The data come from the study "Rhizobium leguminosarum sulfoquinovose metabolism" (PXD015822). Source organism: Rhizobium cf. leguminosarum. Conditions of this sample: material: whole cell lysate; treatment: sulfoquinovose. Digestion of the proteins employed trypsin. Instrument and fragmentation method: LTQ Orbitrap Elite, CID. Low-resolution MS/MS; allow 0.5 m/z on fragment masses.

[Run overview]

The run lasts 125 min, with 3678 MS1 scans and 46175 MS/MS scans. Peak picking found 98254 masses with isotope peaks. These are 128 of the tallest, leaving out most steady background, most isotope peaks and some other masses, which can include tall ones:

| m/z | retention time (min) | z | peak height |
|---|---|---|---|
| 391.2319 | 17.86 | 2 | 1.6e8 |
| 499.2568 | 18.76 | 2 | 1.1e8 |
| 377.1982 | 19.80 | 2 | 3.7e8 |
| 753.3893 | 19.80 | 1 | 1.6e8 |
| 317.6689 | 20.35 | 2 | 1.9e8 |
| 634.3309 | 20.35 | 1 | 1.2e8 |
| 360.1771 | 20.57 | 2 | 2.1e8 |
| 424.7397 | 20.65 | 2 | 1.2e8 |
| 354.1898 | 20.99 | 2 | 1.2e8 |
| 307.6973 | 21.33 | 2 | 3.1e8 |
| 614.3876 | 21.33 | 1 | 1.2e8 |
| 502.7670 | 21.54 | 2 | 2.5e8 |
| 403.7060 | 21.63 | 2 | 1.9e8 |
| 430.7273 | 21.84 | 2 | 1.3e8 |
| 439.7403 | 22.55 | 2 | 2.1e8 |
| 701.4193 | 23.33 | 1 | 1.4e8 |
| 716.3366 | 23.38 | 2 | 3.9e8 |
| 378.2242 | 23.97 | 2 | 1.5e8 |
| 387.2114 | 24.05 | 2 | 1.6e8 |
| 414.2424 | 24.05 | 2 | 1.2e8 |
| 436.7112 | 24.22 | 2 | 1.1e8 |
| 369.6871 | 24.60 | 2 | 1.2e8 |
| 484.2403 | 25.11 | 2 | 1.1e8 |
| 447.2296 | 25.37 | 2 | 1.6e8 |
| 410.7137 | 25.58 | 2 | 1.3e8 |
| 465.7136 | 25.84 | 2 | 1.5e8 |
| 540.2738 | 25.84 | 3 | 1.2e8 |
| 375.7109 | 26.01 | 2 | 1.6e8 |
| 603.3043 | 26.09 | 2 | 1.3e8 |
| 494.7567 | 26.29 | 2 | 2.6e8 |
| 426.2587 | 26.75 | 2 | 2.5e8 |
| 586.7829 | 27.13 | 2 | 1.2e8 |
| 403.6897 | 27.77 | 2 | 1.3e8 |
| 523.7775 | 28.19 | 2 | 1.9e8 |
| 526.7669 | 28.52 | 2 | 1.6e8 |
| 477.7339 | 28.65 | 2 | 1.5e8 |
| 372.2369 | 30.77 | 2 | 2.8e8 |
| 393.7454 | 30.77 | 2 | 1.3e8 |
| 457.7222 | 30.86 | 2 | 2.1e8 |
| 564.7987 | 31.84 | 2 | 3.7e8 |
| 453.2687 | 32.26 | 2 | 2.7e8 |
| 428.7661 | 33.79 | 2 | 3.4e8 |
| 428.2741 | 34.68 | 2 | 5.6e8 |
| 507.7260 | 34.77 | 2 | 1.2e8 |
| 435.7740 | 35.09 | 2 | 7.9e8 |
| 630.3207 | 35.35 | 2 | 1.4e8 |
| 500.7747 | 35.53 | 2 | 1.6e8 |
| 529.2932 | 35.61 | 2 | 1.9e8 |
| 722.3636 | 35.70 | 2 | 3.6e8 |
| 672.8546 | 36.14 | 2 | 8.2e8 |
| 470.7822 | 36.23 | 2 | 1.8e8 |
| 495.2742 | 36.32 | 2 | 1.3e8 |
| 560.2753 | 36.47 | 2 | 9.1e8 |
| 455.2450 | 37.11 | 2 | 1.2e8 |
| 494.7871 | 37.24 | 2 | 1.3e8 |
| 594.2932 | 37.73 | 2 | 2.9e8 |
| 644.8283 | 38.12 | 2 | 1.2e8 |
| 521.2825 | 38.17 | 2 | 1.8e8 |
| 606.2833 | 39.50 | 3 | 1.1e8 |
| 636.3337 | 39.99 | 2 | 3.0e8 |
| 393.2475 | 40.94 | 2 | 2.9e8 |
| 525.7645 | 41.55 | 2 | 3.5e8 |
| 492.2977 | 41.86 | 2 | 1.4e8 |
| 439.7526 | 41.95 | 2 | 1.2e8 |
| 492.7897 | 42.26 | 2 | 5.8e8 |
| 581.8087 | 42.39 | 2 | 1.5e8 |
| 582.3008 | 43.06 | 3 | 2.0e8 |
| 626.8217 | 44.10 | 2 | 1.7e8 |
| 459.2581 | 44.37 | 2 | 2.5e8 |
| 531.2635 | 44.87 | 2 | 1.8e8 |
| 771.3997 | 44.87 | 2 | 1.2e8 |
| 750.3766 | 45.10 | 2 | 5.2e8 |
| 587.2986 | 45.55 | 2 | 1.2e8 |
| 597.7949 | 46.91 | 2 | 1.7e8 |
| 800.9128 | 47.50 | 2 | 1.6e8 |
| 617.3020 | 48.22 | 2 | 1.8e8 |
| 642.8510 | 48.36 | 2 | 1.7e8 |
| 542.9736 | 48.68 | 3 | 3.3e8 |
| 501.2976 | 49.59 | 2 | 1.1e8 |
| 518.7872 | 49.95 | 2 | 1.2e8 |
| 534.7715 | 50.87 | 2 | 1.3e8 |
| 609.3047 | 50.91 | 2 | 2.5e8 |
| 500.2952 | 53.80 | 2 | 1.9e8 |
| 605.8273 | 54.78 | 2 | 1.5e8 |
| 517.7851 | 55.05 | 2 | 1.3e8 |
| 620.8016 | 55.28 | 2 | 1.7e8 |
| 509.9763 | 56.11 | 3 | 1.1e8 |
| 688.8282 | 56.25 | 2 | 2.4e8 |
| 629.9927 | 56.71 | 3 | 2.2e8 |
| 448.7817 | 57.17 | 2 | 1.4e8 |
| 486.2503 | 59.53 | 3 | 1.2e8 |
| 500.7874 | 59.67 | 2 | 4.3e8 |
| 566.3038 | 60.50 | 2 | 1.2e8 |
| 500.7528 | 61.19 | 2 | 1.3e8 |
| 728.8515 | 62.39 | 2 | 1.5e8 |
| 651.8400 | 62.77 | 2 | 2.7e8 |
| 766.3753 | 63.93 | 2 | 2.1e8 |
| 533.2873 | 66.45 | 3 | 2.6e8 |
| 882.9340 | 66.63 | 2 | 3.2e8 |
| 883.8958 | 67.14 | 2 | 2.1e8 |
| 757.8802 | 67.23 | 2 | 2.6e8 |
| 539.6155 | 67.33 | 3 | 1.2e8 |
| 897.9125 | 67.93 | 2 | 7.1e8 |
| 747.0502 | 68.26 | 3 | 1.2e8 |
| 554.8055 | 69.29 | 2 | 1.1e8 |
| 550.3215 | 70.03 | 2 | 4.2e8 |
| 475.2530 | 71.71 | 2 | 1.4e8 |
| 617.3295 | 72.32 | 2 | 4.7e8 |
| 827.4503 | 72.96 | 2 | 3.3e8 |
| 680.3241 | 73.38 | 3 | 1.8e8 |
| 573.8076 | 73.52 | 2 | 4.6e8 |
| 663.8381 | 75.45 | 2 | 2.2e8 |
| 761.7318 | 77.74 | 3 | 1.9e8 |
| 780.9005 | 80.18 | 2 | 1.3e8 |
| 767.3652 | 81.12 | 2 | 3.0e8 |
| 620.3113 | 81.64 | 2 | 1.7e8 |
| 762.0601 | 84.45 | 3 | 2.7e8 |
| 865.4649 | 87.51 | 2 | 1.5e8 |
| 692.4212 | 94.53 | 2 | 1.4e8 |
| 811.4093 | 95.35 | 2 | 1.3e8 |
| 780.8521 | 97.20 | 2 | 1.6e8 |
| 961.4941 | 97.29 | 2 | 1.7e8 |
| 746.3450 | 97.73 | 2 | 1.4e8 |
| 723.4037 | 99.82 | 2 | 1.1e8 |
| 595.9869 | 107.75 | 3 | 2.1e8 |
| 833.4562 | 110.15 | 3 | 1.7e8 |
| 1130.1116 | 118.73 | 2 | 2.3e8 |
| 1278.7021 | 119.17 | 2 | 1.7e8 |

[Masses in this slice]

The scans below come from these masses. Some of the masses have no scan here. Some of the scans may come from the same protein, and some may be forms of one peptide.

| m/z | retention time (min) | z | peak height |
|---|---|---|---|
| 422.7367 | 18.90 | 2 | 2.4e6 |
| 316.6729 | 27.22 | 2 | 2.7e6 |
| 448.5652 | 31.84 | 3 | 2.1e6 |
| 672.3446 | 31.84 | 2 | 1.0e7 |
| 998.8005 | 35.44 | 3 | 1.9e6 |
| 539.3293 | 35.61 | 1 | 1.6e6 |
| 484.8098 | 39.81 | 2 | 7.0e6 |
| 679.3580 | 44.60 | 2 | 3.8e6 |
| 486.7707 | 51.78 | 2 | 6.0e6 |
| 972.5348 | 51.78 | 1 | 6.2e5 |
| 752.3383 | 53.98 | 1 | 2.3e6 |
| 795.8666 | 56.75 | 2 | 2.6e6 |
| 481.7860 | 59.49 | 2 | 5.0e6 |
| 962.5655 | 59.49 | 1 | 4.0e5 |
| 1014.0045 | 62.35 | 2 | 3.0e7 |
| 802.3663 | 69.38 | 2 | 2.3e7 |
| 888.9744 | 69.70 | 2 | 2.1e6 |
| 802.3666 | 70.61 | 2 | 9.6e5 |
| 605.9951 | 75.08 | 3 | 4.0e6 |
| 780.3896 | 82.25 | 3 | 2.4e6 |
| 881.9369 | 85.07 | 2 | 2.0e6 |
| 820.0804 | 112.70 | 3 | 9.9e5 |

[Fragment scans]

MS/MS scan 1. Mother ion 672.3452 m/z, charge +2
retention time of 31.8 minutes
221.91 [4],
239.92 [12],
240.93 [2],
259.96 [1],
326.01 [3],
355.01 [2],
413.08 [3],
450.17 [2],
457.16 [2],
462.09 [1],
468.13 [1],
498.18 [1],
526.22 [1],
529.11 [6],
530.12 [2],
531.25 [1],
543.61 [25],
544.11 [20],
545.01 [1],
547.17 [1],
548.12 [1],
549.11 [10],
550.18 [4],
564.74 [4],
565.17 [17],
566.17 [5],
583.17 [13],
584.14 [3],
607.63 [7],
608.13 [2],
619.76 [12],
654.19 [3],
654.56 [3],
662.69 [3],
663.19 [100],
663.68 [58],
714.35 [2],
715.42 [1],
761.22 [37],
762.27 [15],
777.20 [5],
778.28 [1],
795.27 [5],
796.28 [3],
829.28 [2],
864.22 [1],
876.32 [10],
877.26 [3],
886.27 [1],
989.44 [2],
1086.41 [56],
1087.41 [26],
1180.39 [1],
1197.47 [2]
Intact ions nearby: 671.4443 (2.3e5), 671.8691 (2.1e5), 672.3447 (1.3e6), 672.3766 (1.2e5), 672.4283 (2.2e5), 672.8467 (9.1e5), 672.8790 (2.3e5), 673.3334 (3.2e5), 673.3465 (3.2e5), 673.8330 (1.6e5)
Peak labels: y5 at 549.11; y7 +PD at 761.22; y8 +D at 876.32; y9 +I at 989.44; y10 +P at 1086.41; y10²⁺ at 543.61; y11²⁺ +K at 607.63; b5 at 583.17; b7 +PD at 795.27; b2-H2O at 239.92; b4-H2O at 450.17; b5-H2O at 565.17; b7-H2O at 777.20; p-H2O²⁺ at 663.19; y5 M+1 at 550.18; b5 M+1 at 584.14; y7 M+1 at 762.27; b7 M+1 at 796.28; y8 M+1 at 877.26; y10 M+1 at 1087.41
Hits:
- EKPIDPDSPFAK, probability 99%
Source protein: Helicase (HLI17_05730, A0A7Y2R1W6, Rhizobium laguerreae)

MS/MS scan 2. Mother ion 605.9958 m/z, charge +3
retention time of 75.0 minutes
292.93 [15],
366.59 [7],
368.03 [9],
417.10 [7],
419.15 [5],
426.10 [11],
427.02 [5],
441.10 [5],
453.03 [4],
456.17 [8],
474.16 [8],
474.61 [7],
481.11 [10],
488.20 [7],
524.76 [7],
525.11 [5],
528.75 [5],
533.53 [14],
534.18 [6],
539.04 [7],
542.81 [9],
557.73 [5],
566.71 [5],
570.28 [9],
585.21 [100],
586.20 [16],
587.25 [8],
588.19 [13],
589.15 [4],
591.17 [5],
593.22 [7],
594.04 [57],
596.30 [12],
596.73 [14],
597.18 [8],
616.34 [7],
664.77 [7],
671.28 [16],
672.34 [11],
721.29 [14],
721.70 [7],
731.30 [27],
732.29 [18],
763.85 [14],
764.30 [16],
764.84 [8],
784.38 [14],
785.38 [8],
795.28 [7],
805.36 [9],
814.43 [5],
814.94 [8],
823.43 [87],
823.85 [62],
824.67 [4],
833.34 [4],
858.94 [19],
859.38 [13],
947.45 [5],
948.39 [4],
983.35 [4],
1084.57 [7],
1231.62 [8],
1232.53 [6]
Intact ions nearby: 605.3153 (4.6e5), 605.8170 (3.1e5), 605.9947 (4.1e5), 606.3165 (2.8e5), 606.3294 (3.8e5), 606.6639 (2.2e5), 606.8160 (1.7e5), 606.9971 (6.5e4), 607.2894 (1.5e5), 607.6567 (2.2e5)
Peak labels: y5 at 585.21; y7 +TF at 833.34; y11²⁺ at 596.73; y13²⁺ +IH at 721.29; y15²⁺ +GF at 823.43; y16²⁺ +A at 858.94; b10 at 983.35; b11 +T at 1084.57; b11²⁺ at 542.81; b12 +F at 1231.62; b12²⁺ at 616.34; y5 M+1 at 586.20; b12 M+1 at 1232.53
Hits:
- VAGFIHIGSTTFPAIER, probability 99%
Source protein: Putative NAD(P)H nitroreductase (A4A59_30170, A0A154IBI1, Rhizobium leguminosarum)

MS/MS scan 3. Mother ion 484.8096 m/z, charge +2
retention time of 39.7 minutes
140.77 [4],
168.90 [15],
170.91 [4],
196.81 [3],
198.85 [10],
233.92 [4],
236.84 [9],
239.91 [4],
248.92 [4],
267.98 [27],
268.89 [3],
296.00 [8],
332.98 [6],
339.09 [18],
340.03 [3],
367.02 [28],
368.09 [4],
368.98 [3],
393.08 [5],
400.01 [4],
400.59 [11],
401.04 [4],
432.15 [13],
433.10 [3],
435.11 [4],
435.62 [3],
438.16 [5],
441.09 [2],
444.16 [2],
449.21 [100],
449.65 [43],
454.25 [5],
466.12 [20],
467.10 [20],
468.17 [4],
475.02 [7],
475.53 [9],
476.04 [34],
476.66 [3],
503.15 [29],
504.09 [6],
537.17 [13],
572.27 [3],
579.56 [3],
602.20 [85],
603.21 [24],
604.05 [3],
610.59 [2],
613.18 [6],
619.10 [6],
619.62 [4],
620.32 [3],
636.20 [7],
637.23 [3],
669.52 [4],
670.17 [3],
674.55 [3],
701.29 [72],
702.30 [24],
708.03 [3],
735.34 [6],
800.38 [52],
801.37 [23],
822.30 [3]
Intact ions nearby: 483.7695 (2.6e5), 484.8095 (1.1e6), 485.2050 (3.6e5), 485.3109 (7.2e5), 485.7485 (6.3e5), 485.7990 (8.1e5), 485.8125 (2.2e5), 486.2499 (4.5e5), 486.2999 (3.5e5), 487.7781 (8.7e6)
Peak labels: y2 +SK at 233.92; y3 +V at 332.98; y4 +V at 432.15; y5 +A at 503.15; y6 +V at 602.20; y7 +V at 701.29; y8 +V at 800.38; y8²⁺ at 400.59; y9²⁺ +P at 449.21; b2 +AP at 168.90; b3 +V at 267.98; b4 +V at 367.02; b5 +V at 466.12; b6 +A at 537.17; b7 +V at 636.20; b8 +V at 735.34; b9 +S at 822.30; a3 at 239.91; a4 at 339.09; a5 at 438.16; p-H2O²⁺ at 476.04; b4 M+1 at 368.09; y4 M+1 at 433.10; y5 M+1 at 504.09; y6 M+1 at 603.21; b7 M+1 at 637.23; y7 M+1 at 702.30; y8 M+1 at 801.37
Hits:
- APVVVAVVSK, probability 99%
Source protein: Putative NAD(P)H nitroreductase (A4A59_30170, A0A154IBI1, Rhizobium leguminosarum)

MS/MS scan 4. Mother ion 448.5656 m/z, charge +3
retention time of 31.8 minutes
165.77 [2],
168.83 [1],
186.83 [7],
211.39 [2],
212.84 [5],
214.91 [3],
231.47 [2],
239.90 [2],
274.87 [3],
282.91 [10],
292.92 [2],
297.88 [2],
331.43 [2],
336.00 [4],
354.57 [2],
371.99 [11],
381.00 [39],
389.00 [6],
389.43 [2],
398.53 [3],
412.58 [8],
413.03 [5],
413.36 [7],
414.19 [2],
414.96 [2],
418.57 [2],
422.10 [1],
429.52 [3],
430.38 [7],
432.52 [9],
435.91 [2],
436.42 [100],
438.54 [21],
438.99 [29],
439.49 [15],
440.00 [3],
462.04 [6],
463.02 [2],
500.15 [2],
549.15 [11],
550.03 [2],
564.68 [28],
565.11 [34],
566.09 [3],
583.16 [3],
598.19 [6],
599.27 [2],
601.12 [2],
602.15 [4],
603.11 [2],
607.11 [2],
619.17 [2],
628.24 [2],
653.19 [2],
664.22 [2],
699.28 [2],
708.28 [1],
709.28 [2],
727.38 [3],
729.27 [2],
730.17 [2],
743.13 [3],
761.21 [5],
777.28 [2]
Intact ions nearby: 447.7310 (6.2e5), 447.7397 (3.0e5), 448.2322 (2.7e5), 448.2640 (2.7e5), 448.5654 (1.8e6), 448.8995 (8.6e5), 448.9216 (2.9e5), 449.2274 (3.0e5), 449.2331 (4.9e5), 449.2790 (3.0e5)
The same neutral mass as scan 1, at another charge and at about the same time. The peaks in common include that scan's b5, y5 and y7.
Peak labels: y4 at 462.04; y5 +S at 549.15; y6 +D at 664.22; y7 +P at 761.21; y7²⁺ at 381.00; y8²⁺ +D at 438.99; b5 at 583.16; y7-H2O²⁺ at 371.99; b5-H2O at 565.11; b7-H2O at 777.28; b8-H2O²⁺ at 432.52; y4 M+1 at 463.02; y5 M+1 at 550.03
Hits:
- EKPIDPDSPFAK, probability 99%
Source protein: Helicase (HLI17_05730, A0A7Y2R1W6, Rhizobium laguerreae)

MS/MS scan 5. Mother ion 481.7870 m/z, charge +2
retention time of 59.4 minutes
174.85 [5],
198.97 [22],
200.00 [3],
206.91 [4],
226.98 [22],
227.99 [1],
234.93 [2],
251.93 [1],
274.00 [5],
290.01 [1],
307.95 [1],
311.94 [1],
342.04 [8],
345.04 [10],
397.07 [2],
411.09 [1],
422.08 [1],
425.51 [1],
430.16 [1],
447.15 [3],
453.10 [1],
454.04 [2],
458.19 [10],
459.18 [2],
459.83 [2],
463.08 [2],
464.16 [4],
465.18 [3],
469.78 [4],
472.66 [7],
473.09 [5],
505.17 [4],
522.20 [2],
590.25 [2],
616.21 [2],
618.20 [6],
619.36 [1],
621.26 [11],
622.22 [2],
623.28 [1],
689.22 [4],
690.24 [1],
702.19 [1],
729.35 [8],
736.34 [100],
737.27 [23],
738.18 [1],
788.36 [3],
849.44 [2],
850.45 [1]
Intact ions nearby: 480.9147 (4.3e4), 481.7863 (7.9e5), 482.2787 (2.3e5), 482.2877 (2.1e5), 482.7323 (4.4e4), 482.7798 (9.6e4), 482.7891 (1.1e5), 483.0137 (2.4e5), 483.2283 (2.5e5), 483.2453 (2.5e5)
Peak labels: y1 +R at 174.85; y2 +V at 274.00; y3 +A at 345.04; y4 +L at 458.19; y5 +Y at 621.26; y6 +D at 736.34; y7 +I at 849.44; b2 +LI at 226.98; b3 +D at 342.04; b4 +Y at 505.17; b5 +L at 618.20; b6 +A at 689.22; b7 +V at 788.36; a2 at 198.97; p-H2O²⁺ at 472.66; y4 M+1 at 459.18; b5 M+1 at 619.36; y5 M+1 at 622.22; b6 M+1 at 690.24; y6 M+1 at 737.27; y7 M+1 at 850.45
Hits:
- LIDYLAVR, probability 99%
Source protein: Putative NAD(P)H nitroreductase (A4A59_30170, A0A154IBI1, Rhizobium leguminosarum)

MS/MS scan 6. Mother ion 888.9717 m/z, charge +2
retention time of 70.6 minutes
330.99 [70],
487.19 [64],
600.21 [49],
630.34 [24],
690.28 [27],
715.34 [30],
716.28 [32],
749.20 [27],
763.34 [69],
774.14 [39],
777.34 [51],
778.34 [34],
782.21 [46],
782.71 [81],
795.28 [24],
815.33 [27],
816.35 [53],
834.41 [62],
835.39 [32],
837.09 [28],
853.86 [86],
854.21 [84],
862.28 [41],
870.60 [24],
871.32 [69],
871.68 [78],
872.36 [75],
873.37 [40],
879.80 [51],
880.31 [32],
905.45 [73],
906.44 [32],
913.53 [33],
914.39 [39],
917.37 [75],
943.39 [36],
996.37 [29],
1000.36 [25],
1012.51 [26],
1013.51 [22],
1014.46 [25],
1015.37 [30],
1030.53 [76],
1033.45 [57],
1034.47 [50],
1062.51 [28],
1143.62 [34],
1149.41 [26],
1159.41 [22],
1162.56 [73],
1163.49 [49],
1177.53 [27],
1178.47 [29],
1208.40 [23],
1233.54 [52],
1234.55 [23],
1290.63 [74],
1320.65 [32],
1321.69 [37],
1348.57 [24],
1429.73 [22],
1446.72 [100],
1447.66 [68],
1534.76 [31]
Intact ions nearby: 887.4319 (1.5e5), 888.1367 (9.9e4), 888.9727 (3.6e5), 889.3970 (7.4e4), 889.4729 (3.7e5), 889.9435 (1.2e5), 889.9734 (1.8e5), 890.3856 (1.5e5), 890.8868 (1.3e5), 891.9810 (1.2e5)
Peak labels: y3 +SPK at 330.99; y5 +GV at 487.19; y6 +I at 600.21; y7 +Y at 763.34; y8 +A at 834.41; y9 +A at 905.45; y10 +Q at 1033.45; y11 +E at 1162.56; y12 +A at 1233.54; y13 +S at 1320.65; b8 at 872.36; b9 +A at 943.39; b10 +A at 1014.46; b11 +Y at 1177.53; b12 +I at 1290.63; b14 +GV at 1446.72; b10-H2O at 996.37; b11-H2O at 1159.41; b14-NH3 at 1429.73; a7 at 716.28; p-H2O²⁺ at 879.80; y8 M+1 at 835.39; b8 M+1 at 873.37; y9 M+1 at 906.44; y11 M+1 at 1163.49; y12 M+1 at 1234.55; b14 M+1 at 1447.66
Hits:
- LTELSAEQAAYIGVSPK, probability 99%
Source protein: a variant or close relative of Adenosylhomocysteinase (ahcY, B5ZV80, Rhizobium leguminosarum)

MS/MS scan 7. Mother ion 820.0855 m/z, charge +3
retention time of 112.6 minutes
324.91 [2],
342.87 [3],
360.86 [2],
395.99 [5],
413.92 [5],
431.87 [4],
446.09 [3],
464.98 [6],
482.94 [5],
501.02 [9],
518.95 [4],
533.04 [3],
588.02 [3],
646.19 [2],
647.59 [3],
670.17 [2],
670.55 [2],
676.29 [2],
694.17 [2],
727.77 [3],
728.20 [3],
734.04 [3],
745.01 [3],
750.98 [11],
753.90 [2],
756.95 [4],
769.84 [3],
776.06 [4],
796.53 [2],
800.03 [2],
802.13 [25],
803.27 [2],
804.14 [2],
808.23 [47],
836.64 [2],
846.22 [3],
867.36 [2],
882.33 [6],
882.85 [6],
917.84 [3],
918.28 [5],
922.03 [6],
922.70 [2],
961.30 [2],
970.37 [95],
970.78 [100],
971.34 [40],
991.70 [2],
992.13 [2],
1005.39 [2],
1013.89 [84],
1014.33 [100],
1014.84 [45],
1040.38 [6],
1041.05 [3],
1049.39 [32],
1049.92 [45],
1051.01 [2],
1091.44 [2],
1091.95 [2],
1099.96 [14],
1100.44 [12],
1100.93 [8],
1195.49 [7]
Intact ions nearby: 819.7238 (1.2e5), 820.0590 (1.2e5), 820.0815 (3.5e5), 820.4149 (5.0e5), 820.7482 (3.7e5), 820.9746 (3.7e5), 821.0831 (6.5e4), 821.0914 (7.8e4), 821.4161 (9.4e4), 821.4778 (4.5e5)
Peak labels: y17²⁺ at 922.03; y18²⁺ +P at 970.78; y19²⁺ +S at 1014.33; y20²⁺ +A at 1049.92; y21²⁺ +T at 1099.96; b10-H2O at 882.33
Hits:
- NGSTASPGDIVVALVDDEEATLKR with an M+1 precursor, probability 80%
- N(+0.98)GSTASPGDIVVALVDDEEATLKR, probability 10%
Either deamidation, or the instrument picked a heavier isotope.
Source protein: LexA repressor (lexA, B5ZN98, Rhizobium leguminosarum)

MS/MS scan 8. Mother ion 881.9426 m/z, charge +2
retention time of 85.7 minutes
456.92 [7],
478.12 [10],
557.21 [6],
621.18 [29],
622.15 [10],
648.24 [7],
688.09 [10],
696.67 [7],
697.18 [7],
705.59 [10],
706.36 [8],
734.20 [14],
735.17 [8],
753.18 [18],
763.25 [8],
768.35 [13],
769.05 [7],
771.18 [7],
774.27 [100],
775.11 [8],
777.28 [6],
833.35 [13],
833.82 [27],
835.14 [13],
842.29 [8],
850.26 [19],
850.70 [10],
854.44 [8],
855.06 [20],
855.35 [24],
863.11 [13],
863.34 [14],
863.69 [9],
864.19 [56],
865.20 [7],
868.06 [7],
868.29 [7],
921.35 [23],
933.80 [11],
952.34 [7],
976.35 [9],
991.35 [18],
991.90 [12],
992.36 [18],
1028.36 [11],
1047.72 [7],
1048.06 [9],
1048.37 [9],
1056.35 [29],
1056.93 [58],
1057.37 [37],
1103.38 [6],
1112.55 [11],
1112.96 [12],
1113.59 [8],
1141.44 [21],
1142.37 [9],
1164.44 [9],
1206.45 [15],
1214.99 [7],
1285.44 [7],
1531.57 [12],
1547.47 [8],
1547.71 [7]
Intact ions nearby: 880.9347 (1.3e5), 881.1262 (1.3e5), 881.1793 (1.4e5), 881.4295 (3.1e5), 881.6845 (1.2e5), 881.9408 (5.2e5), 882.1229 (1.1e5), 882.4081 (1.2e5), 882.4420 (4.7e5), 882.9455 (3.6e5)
Peak labels: nothing assigned
Hits: no confident match

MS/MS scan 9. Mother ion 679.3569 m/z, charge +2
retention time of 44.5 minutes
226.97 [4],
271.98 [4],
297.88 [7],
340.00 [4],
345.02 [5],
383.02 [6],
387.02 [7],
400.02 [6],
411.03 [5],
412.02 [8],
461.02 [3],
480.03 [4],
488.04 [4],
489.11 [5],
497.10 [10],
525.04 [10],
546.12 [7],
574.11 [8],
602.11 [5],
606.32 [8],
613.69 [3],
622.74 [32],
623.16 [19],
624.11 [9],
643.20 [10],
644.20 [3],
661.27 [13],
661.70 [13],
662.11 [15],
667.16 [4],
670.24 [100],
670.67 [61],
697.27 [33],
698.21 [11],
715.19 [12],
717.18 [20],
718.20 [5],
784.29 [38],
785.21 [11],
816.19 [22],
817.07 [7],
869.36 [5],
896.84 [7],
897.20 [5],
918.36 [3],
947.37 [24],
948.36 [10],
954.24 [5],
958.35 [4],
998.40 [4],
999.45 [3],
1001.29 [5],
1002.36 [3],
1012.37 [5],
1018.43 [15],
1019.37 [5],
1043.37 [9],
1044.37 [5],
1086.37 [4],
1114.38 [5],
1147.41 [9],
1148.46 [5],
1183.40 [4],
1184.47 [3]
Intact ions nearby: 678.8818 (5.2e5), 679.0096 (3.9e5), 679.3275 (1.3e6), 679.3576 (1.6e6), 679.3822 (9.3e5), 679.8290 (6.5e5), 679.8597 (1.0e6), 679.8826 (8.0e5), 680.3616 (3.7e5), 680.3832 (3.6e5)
Peak labels: y2 +PR at 271.98; y3 +Q at 400.02; y6 +PSI at 697.27; y7 +S at 784.29; y8 +Y at 947.37; y9 +A at 1018.43; y10 +E at 1147.41; y11²⁺ +P at 622.74; b3 +LPE at 340.00; b4 +A at 411.03; b5 +Y at 574.11; b6 +S at 661.27; b9 +PSI at 958.35; b10 +Q at 1086.37; b11 +P at 1183.40; b6-H2O at 643.20; a5 at 546.12; p-H2O²⁺ at 670.24; b6-H2O M+1 at 644.20; y6 M+1 at 698.21; y7 M+1 at 785.21; y8 M+1 at 948.36; y9 M+1 at 1019.37; y10 M+1 at 1148.46; b11 M+1 at 1184.47
Hits:
- LPEAYSPSIQPR, probability 99%
Source protein: LexA repressor (lexA, B5ZN98, Rhizobium leguminosarum)

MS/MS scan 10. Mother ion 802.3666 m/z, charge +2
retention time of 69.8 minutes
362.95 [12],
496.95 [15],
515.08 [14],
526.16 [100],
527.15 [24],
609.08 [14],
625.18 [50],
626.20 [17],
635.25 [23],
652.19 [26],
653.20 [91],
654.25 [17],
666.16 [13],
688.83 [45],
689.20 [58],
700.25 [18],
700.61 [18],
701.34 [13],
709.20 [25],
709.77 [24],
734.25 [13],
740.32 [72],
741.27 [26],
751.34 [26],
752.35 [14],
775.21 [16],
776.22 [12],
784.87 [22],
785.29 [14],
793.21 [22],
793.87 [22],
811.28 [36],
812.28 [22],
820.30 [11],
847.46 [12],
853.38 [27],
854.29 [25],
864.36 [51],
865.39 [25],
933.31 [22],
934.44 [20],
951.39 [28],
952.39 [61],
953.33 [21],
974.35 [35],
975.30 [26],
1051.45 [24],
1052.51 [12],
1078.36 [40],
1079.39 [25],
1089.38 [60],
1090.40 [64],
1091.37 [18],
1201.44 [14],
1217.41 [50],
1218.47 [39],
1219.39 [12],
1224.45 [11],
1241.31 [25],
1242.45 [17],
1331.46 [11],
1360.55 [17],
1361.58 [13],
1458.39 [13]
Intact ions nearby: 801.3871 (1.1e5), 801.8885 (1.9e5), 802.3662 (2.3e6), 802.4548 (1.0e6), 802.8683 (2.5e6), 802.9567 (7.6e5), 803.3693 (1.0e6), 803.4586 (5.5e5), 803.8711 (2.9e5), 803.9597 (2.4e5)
Peak labels: y3 +TDK at 362.95; y4 +Y at 526.16; y5 +V at 625.18; y6 +W at 811.28; y7 +Y at 974.35; y8 +D at 1089.38; y9 +Q at 1217.41; y9²⁺ at 609.08; y11²⁺ +SL at 709.20; b5 at 515.08; b7 +DY at 793.21; b9 +WV at 1078.36; b10 +Y at 1241.31; b7-H2O at 775.21; b10-NH3 at 1224.45; y4 M+1 at 527.15; y5 M+1 at 626.20; y6 M+1 at 812.28; y7 M+1 at 975.30; b9 M+1 at 1079.39; y9 M+1 at 1218.47; b10 M+1 at 1242.45
Hits:
- GESLQDYWVYTDK, probability 99%
Source protein: a variant or close relative of Adenosylhomocysteinase (ahcY, B5ZV80, Rhizobium leguminosarum)

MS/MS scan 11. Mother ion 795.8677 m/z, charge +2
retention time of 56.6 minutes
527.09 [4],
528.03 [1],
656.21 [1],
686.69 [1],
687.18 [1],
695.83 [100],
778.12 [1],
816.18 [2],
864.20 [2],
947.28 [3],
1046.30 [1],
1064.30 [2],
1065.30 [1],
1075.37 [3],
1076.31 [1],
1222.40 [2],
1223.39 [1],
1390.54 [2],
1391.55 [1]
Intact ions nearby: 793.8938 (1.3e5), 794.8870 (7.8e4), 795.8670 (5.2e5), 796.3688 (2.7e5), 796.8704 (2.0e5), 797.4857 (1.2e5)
Peak labels: y5 at 527.09; y6 +E at 656.21; y8 +MC(+57.02) at 947.28; y9 +Q at 1075.37; y12 +PAF at 1390.54; y12²⁺ at 695.83; b9 at 1064.30; b9-H2O at 1046.30; y5 M+1 at 528.03; b9 M+1 at 1065.30; y9 M+1 at 1076.31; y12 M+1 at 1391.55
Hits:
- SIPAFQMC(+57.02)EPGPEK, probability 99%
Source protein: Putative NAD(P)H nitroreductase (A4A59_30170, A0A154IBI1, Rhizobium leguminosarum)

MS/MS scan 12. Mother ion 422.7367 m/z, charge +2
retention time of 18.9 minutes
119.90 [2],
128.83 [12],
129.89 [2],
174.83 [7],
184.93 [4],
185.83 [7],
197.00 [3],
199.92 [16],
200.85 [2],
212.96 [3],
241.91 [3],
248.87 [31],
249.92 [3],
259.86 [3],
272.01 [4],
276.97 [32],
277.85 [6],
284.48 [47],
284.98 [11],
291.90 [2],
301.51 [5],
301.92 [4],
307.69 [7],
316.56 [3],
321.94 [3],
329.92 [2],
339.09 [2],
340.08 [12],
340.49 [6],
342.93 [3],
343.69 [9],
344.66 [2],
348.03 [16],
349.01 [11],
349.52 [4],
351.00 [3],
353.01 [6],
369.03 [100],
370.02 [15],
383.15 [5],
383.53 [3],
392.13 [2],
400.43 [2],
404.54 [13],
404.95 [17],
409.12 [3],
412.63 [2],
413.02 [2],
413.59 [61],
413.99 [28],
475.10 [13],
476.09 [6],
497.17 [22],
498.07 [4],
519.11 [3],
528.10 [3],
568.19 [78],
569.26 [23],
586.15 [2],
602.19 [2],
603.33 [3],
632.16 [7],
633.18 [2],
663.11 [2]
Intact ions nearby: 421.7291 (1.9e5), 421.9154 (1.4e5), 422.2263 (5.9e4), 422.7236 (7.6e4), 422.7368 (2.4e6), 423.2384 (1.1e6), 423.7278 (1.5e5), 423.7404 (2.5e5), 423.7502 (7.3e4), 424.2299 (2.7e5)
Peak labels: y2 +PR at 272.01; y3 +P at 369.03; y4 +K at 497.17; y5 +A at 568.19; y5²⁺ at 284.48; b2 +FE at 276.97; b3 +A at 348.03; y6-H2O²⁺ at 340.08; b3-H2O at 329.92; a2 or y4²⁺ at 248.87; p-H2O²⁺ at 413.59; y3 M+1 at 370.02; y4 M+1 at 498.07; y5 M+1 at 569.26
Hits:
- FEAKPPR, probability 99%
Source protein: Helicase (HLI17_05730, A0A7Y2R1W6, Rhizobium laguerreae)

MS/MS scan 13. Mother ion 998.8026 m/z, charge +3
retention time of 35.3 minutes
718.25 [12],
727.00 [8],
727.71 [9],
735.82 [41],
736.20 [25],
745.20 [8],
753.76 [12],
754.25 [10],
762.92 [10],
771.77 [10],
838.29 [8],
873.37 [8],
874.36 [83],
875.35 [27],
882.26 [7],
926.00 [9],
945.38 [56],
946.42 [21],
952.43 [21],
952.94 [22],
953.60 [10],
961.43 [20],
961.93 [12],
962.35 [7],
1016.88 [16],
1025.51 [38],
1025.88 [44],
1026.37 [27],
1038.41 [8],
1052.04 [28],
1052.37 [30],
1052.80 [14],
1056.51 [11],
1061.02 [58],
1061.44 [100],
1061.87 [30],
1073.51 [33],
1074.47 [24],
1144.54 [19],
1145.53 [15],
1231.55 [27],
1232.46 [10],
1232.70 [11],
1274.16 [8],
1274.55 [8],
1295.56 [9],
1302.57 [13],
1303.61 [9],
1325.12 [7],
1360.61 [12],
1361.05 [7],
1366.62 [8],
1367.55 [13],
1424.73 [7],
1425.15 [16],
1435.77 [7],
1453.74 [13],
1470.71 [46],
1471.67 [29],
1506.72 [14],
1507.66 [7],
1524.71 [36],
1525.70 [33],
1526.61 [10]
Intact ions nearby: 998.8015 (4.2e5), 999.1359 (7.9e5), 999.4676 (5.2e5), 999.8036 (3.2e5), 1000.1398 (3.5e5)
Peak labels: y8 at 874.36; y9 +A at 945.38; y10 +Q at 1073.51; y11 +A at 1144.54; y12 +S at 1231.55; y13 +A at 1302.57; y15 +PA at 1470.71; y15²⁺ at 735.82; b13 at 1295.56; b14 +A at 1366.62; b16 +SA at 1524.71; b19²⁺ +PAA at 882.26; b20²⁺ +S at 926.00; b21²⁺ +A at 961.43; b22²⁺ +Q at 1025.88; b23²⁺ +A at 1061.44; b27²⁺ at 1274.16; b29²⁺ +TA at 1360.61; b30²⁺ +E at 1424.73; y10-NH3 at 1056.51; y15-H2O²⁺ at 727.00; b15-H2O at 1435.77; b19-H2O²⁺ at 873.37; b21-H2O²⁺ at 952.43; b23-H2O²⁺ at 1052.04; y8 M+1 at 875.35; y9 M+1 at 946.42; y10 M+1 at 1074.47; y11 M+1 at 1145.53; y12 M+1 at 1232.46; y13 M+1 at 1303.61; y15 M+1 at 1471.67; b16 M+1 at 1525.70
Hits:
- AEEASAHLATQDAASAPAASAQAPAEETAEK, probability 90%
Source protein: Helicase (HLI17_05730, A0A7Y2R1W6, Rhizobium laguerreae)

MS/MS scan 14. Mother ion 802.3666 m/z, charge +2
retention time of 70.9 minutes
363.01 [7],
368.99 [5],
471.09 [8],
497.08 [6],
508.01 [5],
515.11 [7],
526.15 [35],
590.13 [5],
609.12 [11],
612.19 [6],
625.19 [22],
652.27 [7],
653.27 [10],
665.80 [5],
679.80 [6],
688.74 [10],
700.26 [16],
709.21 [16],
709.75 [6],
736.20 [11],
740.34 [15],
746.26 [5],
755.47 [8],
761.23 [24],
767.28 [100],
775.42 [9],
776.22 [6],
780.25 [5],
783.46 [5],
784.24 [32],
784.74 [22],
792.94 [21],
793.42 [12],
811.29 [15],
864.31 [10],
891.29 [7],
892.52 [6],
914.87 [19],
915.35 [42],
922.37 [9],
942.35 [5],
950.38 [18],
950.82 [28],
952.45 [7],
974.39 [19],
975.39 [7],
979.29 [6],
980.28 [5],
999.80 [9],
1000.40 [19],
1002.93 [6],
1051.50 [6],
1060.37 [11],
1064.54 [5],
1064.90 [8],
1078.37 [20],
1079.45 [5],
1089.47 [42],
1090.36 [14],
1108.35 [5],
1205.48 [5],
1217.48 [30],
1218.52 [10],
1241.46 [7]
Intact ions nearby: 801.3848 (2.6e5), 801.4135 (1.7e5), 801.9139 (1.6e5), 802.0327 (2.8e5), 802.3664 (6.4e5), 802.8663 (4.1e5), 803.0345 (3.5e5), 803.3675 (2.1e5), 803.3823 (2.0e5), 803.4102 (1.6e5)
Same precursor as scan 10. The peaks in common include that scan's y4, y5, y6, y7, y8, y9, y9²⁺ and y11²⁺.
Peak labels: y3 +TDK at 363.01; y4 +Y at 526.15; y5 +V at 625.19; y6 +W at 811.29; y7 +Y at 974.39; y8 +D at 1089.47; y9 +Q at 1217.48; y9²⁺ at 609.12; y10²⁺ +L at 665.80; y11²⁺ +S at 709.21; b5 at 515.11; b8 +DYW at 979.29; b9 +V at 1078.37; b10 +Y at 1241.46; y11-H2O²⁺ at 700.26; b4-H2O at 368.99; b5-H2O at 497.08; b6-H2O at 612.19; b9-H2O at 1060.37; p-H2O²⁺ at 793.42; y7 M+1 at 975.39; b9 M+1 at 1079.45; y8 M+1 at 1090.36; y9 M+1 at 1218.52
Hits:
- GESLQDYWVYTDK, probability 99%
Source protein: a variant or close relative of Adenosylhomocysteinase (ahcY, B5ZV80, Rhizobium leguminosarum)

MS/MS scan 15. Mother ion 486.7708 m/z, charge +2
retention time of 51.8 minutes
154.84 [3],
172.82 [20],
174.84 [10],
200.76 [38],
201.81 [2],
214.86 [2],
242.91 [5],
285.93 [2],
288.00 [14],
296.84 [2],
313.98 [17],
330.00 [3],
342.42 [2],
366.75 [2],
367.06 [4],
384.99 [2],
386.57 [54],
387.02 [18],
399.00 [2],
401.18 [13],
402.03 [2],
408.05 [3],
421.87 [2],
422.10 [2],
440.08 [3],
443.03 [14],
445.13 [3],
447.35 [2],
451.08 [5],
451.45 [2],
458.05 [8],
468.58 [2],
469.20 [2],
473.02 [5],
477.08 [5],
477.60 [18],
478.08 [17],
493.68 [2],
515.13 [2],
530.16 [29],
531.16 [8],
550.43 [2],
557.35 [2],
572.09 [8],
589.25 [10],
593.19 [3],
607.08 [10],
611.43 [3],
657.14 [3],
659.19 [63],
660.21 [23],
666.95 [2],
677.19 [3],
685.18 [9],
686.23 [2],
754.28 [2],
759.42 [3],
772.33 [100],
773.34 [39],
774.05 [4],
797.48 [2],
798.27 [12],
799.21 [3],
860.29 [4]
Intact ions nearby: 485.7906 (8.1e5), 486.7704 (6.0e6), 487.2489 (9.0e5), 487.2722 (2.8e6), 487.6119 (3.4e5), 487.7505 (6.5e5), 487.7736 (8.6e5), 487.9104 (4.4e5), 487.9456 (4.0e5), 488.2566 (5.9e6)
Peak labels: y1 +R at 174.84; y2 +L at 288.00; y3 +I at 401.18; y4 +E at 530.16; y5 +E at 659.19; y5²⁺ at 330.00; y6 +I at 772.33; y6²⁺ at 386.57; y7²⁺ +E at 451.08; b2 +AE at 200.76; b3 +I at 313.98; b4 +E at 443.03; b5 +E at 572.09; b6 +I at 685.18; b7 +L at 798.27; y6-H2O at 754.28; a2 at 172.82; a3 at 285.93; a6 at 657.14; p-H2O²⁺ at 477.60; y3 M+1 at 402.03; y4 M+1 at 531.16; y5 M+1 at 660.21; b6 M+1 at 686.23; y6 M+1 at 773.34; b7 M+1 at 799.21
Hits:
- AEIEEILR, probability 99%
Source protein: Putative NAD(P)H nitroreductase (A4A59_30170, A0A154IBI1, Rhizobium leguminosarum)

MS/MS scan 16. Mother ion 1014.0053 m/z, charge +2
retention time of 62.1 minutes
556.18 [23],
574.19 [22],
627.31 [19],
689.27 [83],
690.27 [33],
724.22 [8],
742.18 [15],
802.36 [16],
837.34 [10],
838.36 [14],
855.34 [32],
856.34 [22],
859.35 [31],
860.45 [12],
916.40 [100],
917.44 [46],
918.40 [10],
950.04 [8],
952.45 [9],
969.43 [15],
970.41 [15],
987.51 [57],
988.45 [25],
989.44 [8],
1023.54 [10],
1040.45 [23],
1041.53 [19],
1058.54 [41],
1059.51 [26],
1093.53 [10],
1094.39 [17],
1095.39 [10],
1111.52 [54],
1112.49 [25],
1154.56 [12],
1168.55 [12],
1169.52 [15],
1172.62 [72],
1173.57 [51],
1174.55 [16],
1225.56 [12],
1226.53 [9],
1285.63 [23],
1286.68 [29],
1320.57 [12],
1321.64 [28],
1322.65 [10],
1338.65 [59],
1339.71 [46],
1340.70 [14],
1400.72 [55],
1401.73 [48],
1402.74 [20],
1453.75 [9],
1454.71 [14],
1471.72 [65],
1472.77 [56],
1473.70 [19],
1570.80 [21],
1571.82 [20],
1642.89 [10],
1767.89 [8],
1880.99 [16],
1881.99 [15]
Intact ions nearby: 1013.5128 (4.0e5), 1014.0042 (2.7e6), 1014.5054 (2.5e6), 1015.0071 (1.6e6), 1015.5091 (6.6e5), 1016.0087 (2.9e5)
Peak labels: nothing assigned
Hits: unidentified

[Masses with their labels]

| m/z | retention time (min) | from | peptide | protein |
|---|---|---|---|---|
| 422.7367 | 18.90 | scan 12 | FEAKPPR | Helicase (A0A7Y2R1W6) |
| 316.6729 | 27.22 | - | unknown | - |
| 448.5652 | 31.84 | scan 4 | EKPIDPDSPFAK | Helicase (A0A7Y2R1W6) |
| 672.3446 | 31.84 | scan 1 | EKPIDPDSPFAK | Helicase (A0A7Y2R1W6) |
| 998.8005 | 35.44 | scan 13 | AEEASAHLATQDAASAPAASAQAPAEETAEK | Helicase (A0A7Y2R1W6) |
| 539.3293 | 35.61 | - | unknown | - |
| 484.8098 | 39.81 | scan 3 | APVVVAVVSK | Putative NAD(P)H nitroreductase (A0A154IBI1) |
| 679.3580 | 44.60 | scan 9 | LPEAYSPSIQPR | lexA |
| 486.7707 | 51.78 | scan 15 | AEIEEILR | Putative NAD(P)H nitroreductase (A0A154IBI1) |
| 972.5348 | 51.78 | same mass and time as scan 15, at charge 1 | AEIEEILR | Putative NAD(P)H nitroreductase (A0A154IBI1) |
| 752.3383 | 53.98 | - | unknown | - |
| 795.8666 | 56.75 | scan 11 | SIPAFQMC(+57.02)EPGPEK | Putative NAD(P)H nitroreductase (A0A154IBI1) |
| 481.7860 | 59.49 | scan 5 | LIDYLAVR | Putative NAD(P)H nitroreductase (A0A154IBI1) |
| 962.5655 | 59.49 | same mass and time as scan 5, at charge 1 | LIDYLAVR | Putative NAD(P)H nitroreductase (A0A154IBI1) |
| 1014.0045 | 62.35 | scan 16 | unknown | - |
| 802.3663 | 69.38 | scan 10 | GESLQDYWVYTDK | a variant or close relative of ahcY |
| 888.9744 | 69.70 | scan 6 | LTELSAEQAAYIGVSPK | a variant or close relative of ahcY |
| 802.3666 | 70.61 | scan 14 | GESLQDYWVYTDK | a variant or close relative of ahcY |
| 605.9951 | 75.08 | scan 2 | VAGFIHIGSTTFPAIER | Putative NAD(P)H nitroreductase (A0A154IBI1) |
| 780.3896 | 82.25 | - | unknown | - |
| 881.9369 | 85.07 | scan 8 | unknown | - |
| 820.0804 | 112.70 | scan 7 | NGSTASPGDIVVALVDDEEATLKR with an M+1 precursor (uncertain) | lexA |

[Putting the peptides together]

- Scans 1, 4, 12 and 13: 3 peptides of Helicase (HLI17_05730, A0A7Y2R1W6, Rhizobium laguerreae). These scans cover residues 817-847, 1061-1067 and 1069-1080 of its 1090 residues.
- Scans 2, 3, 5, 11 and 15: 5 peptides of Putative NAD(P)H nitroreductase (A4A59_30170, A0A154IBI1, Rhizobium leguminosarum). These scans cover residues 7-14, 16-37, 94-103 and 162-178 of its 194 residues.
- Scans 6, 10 and 14: 2 peptides of Adenosylhomocysteinase (ahcY, B5ZV80, Rhizobium leguminosarum) or of its close relatives.
- Scans 7 and 9: 2 peptides of LexA repressor (lexA, B5ZN98, Rhizobium leguminosarum). These scans cover residues 69-80 and 175-198 of its 239 residues.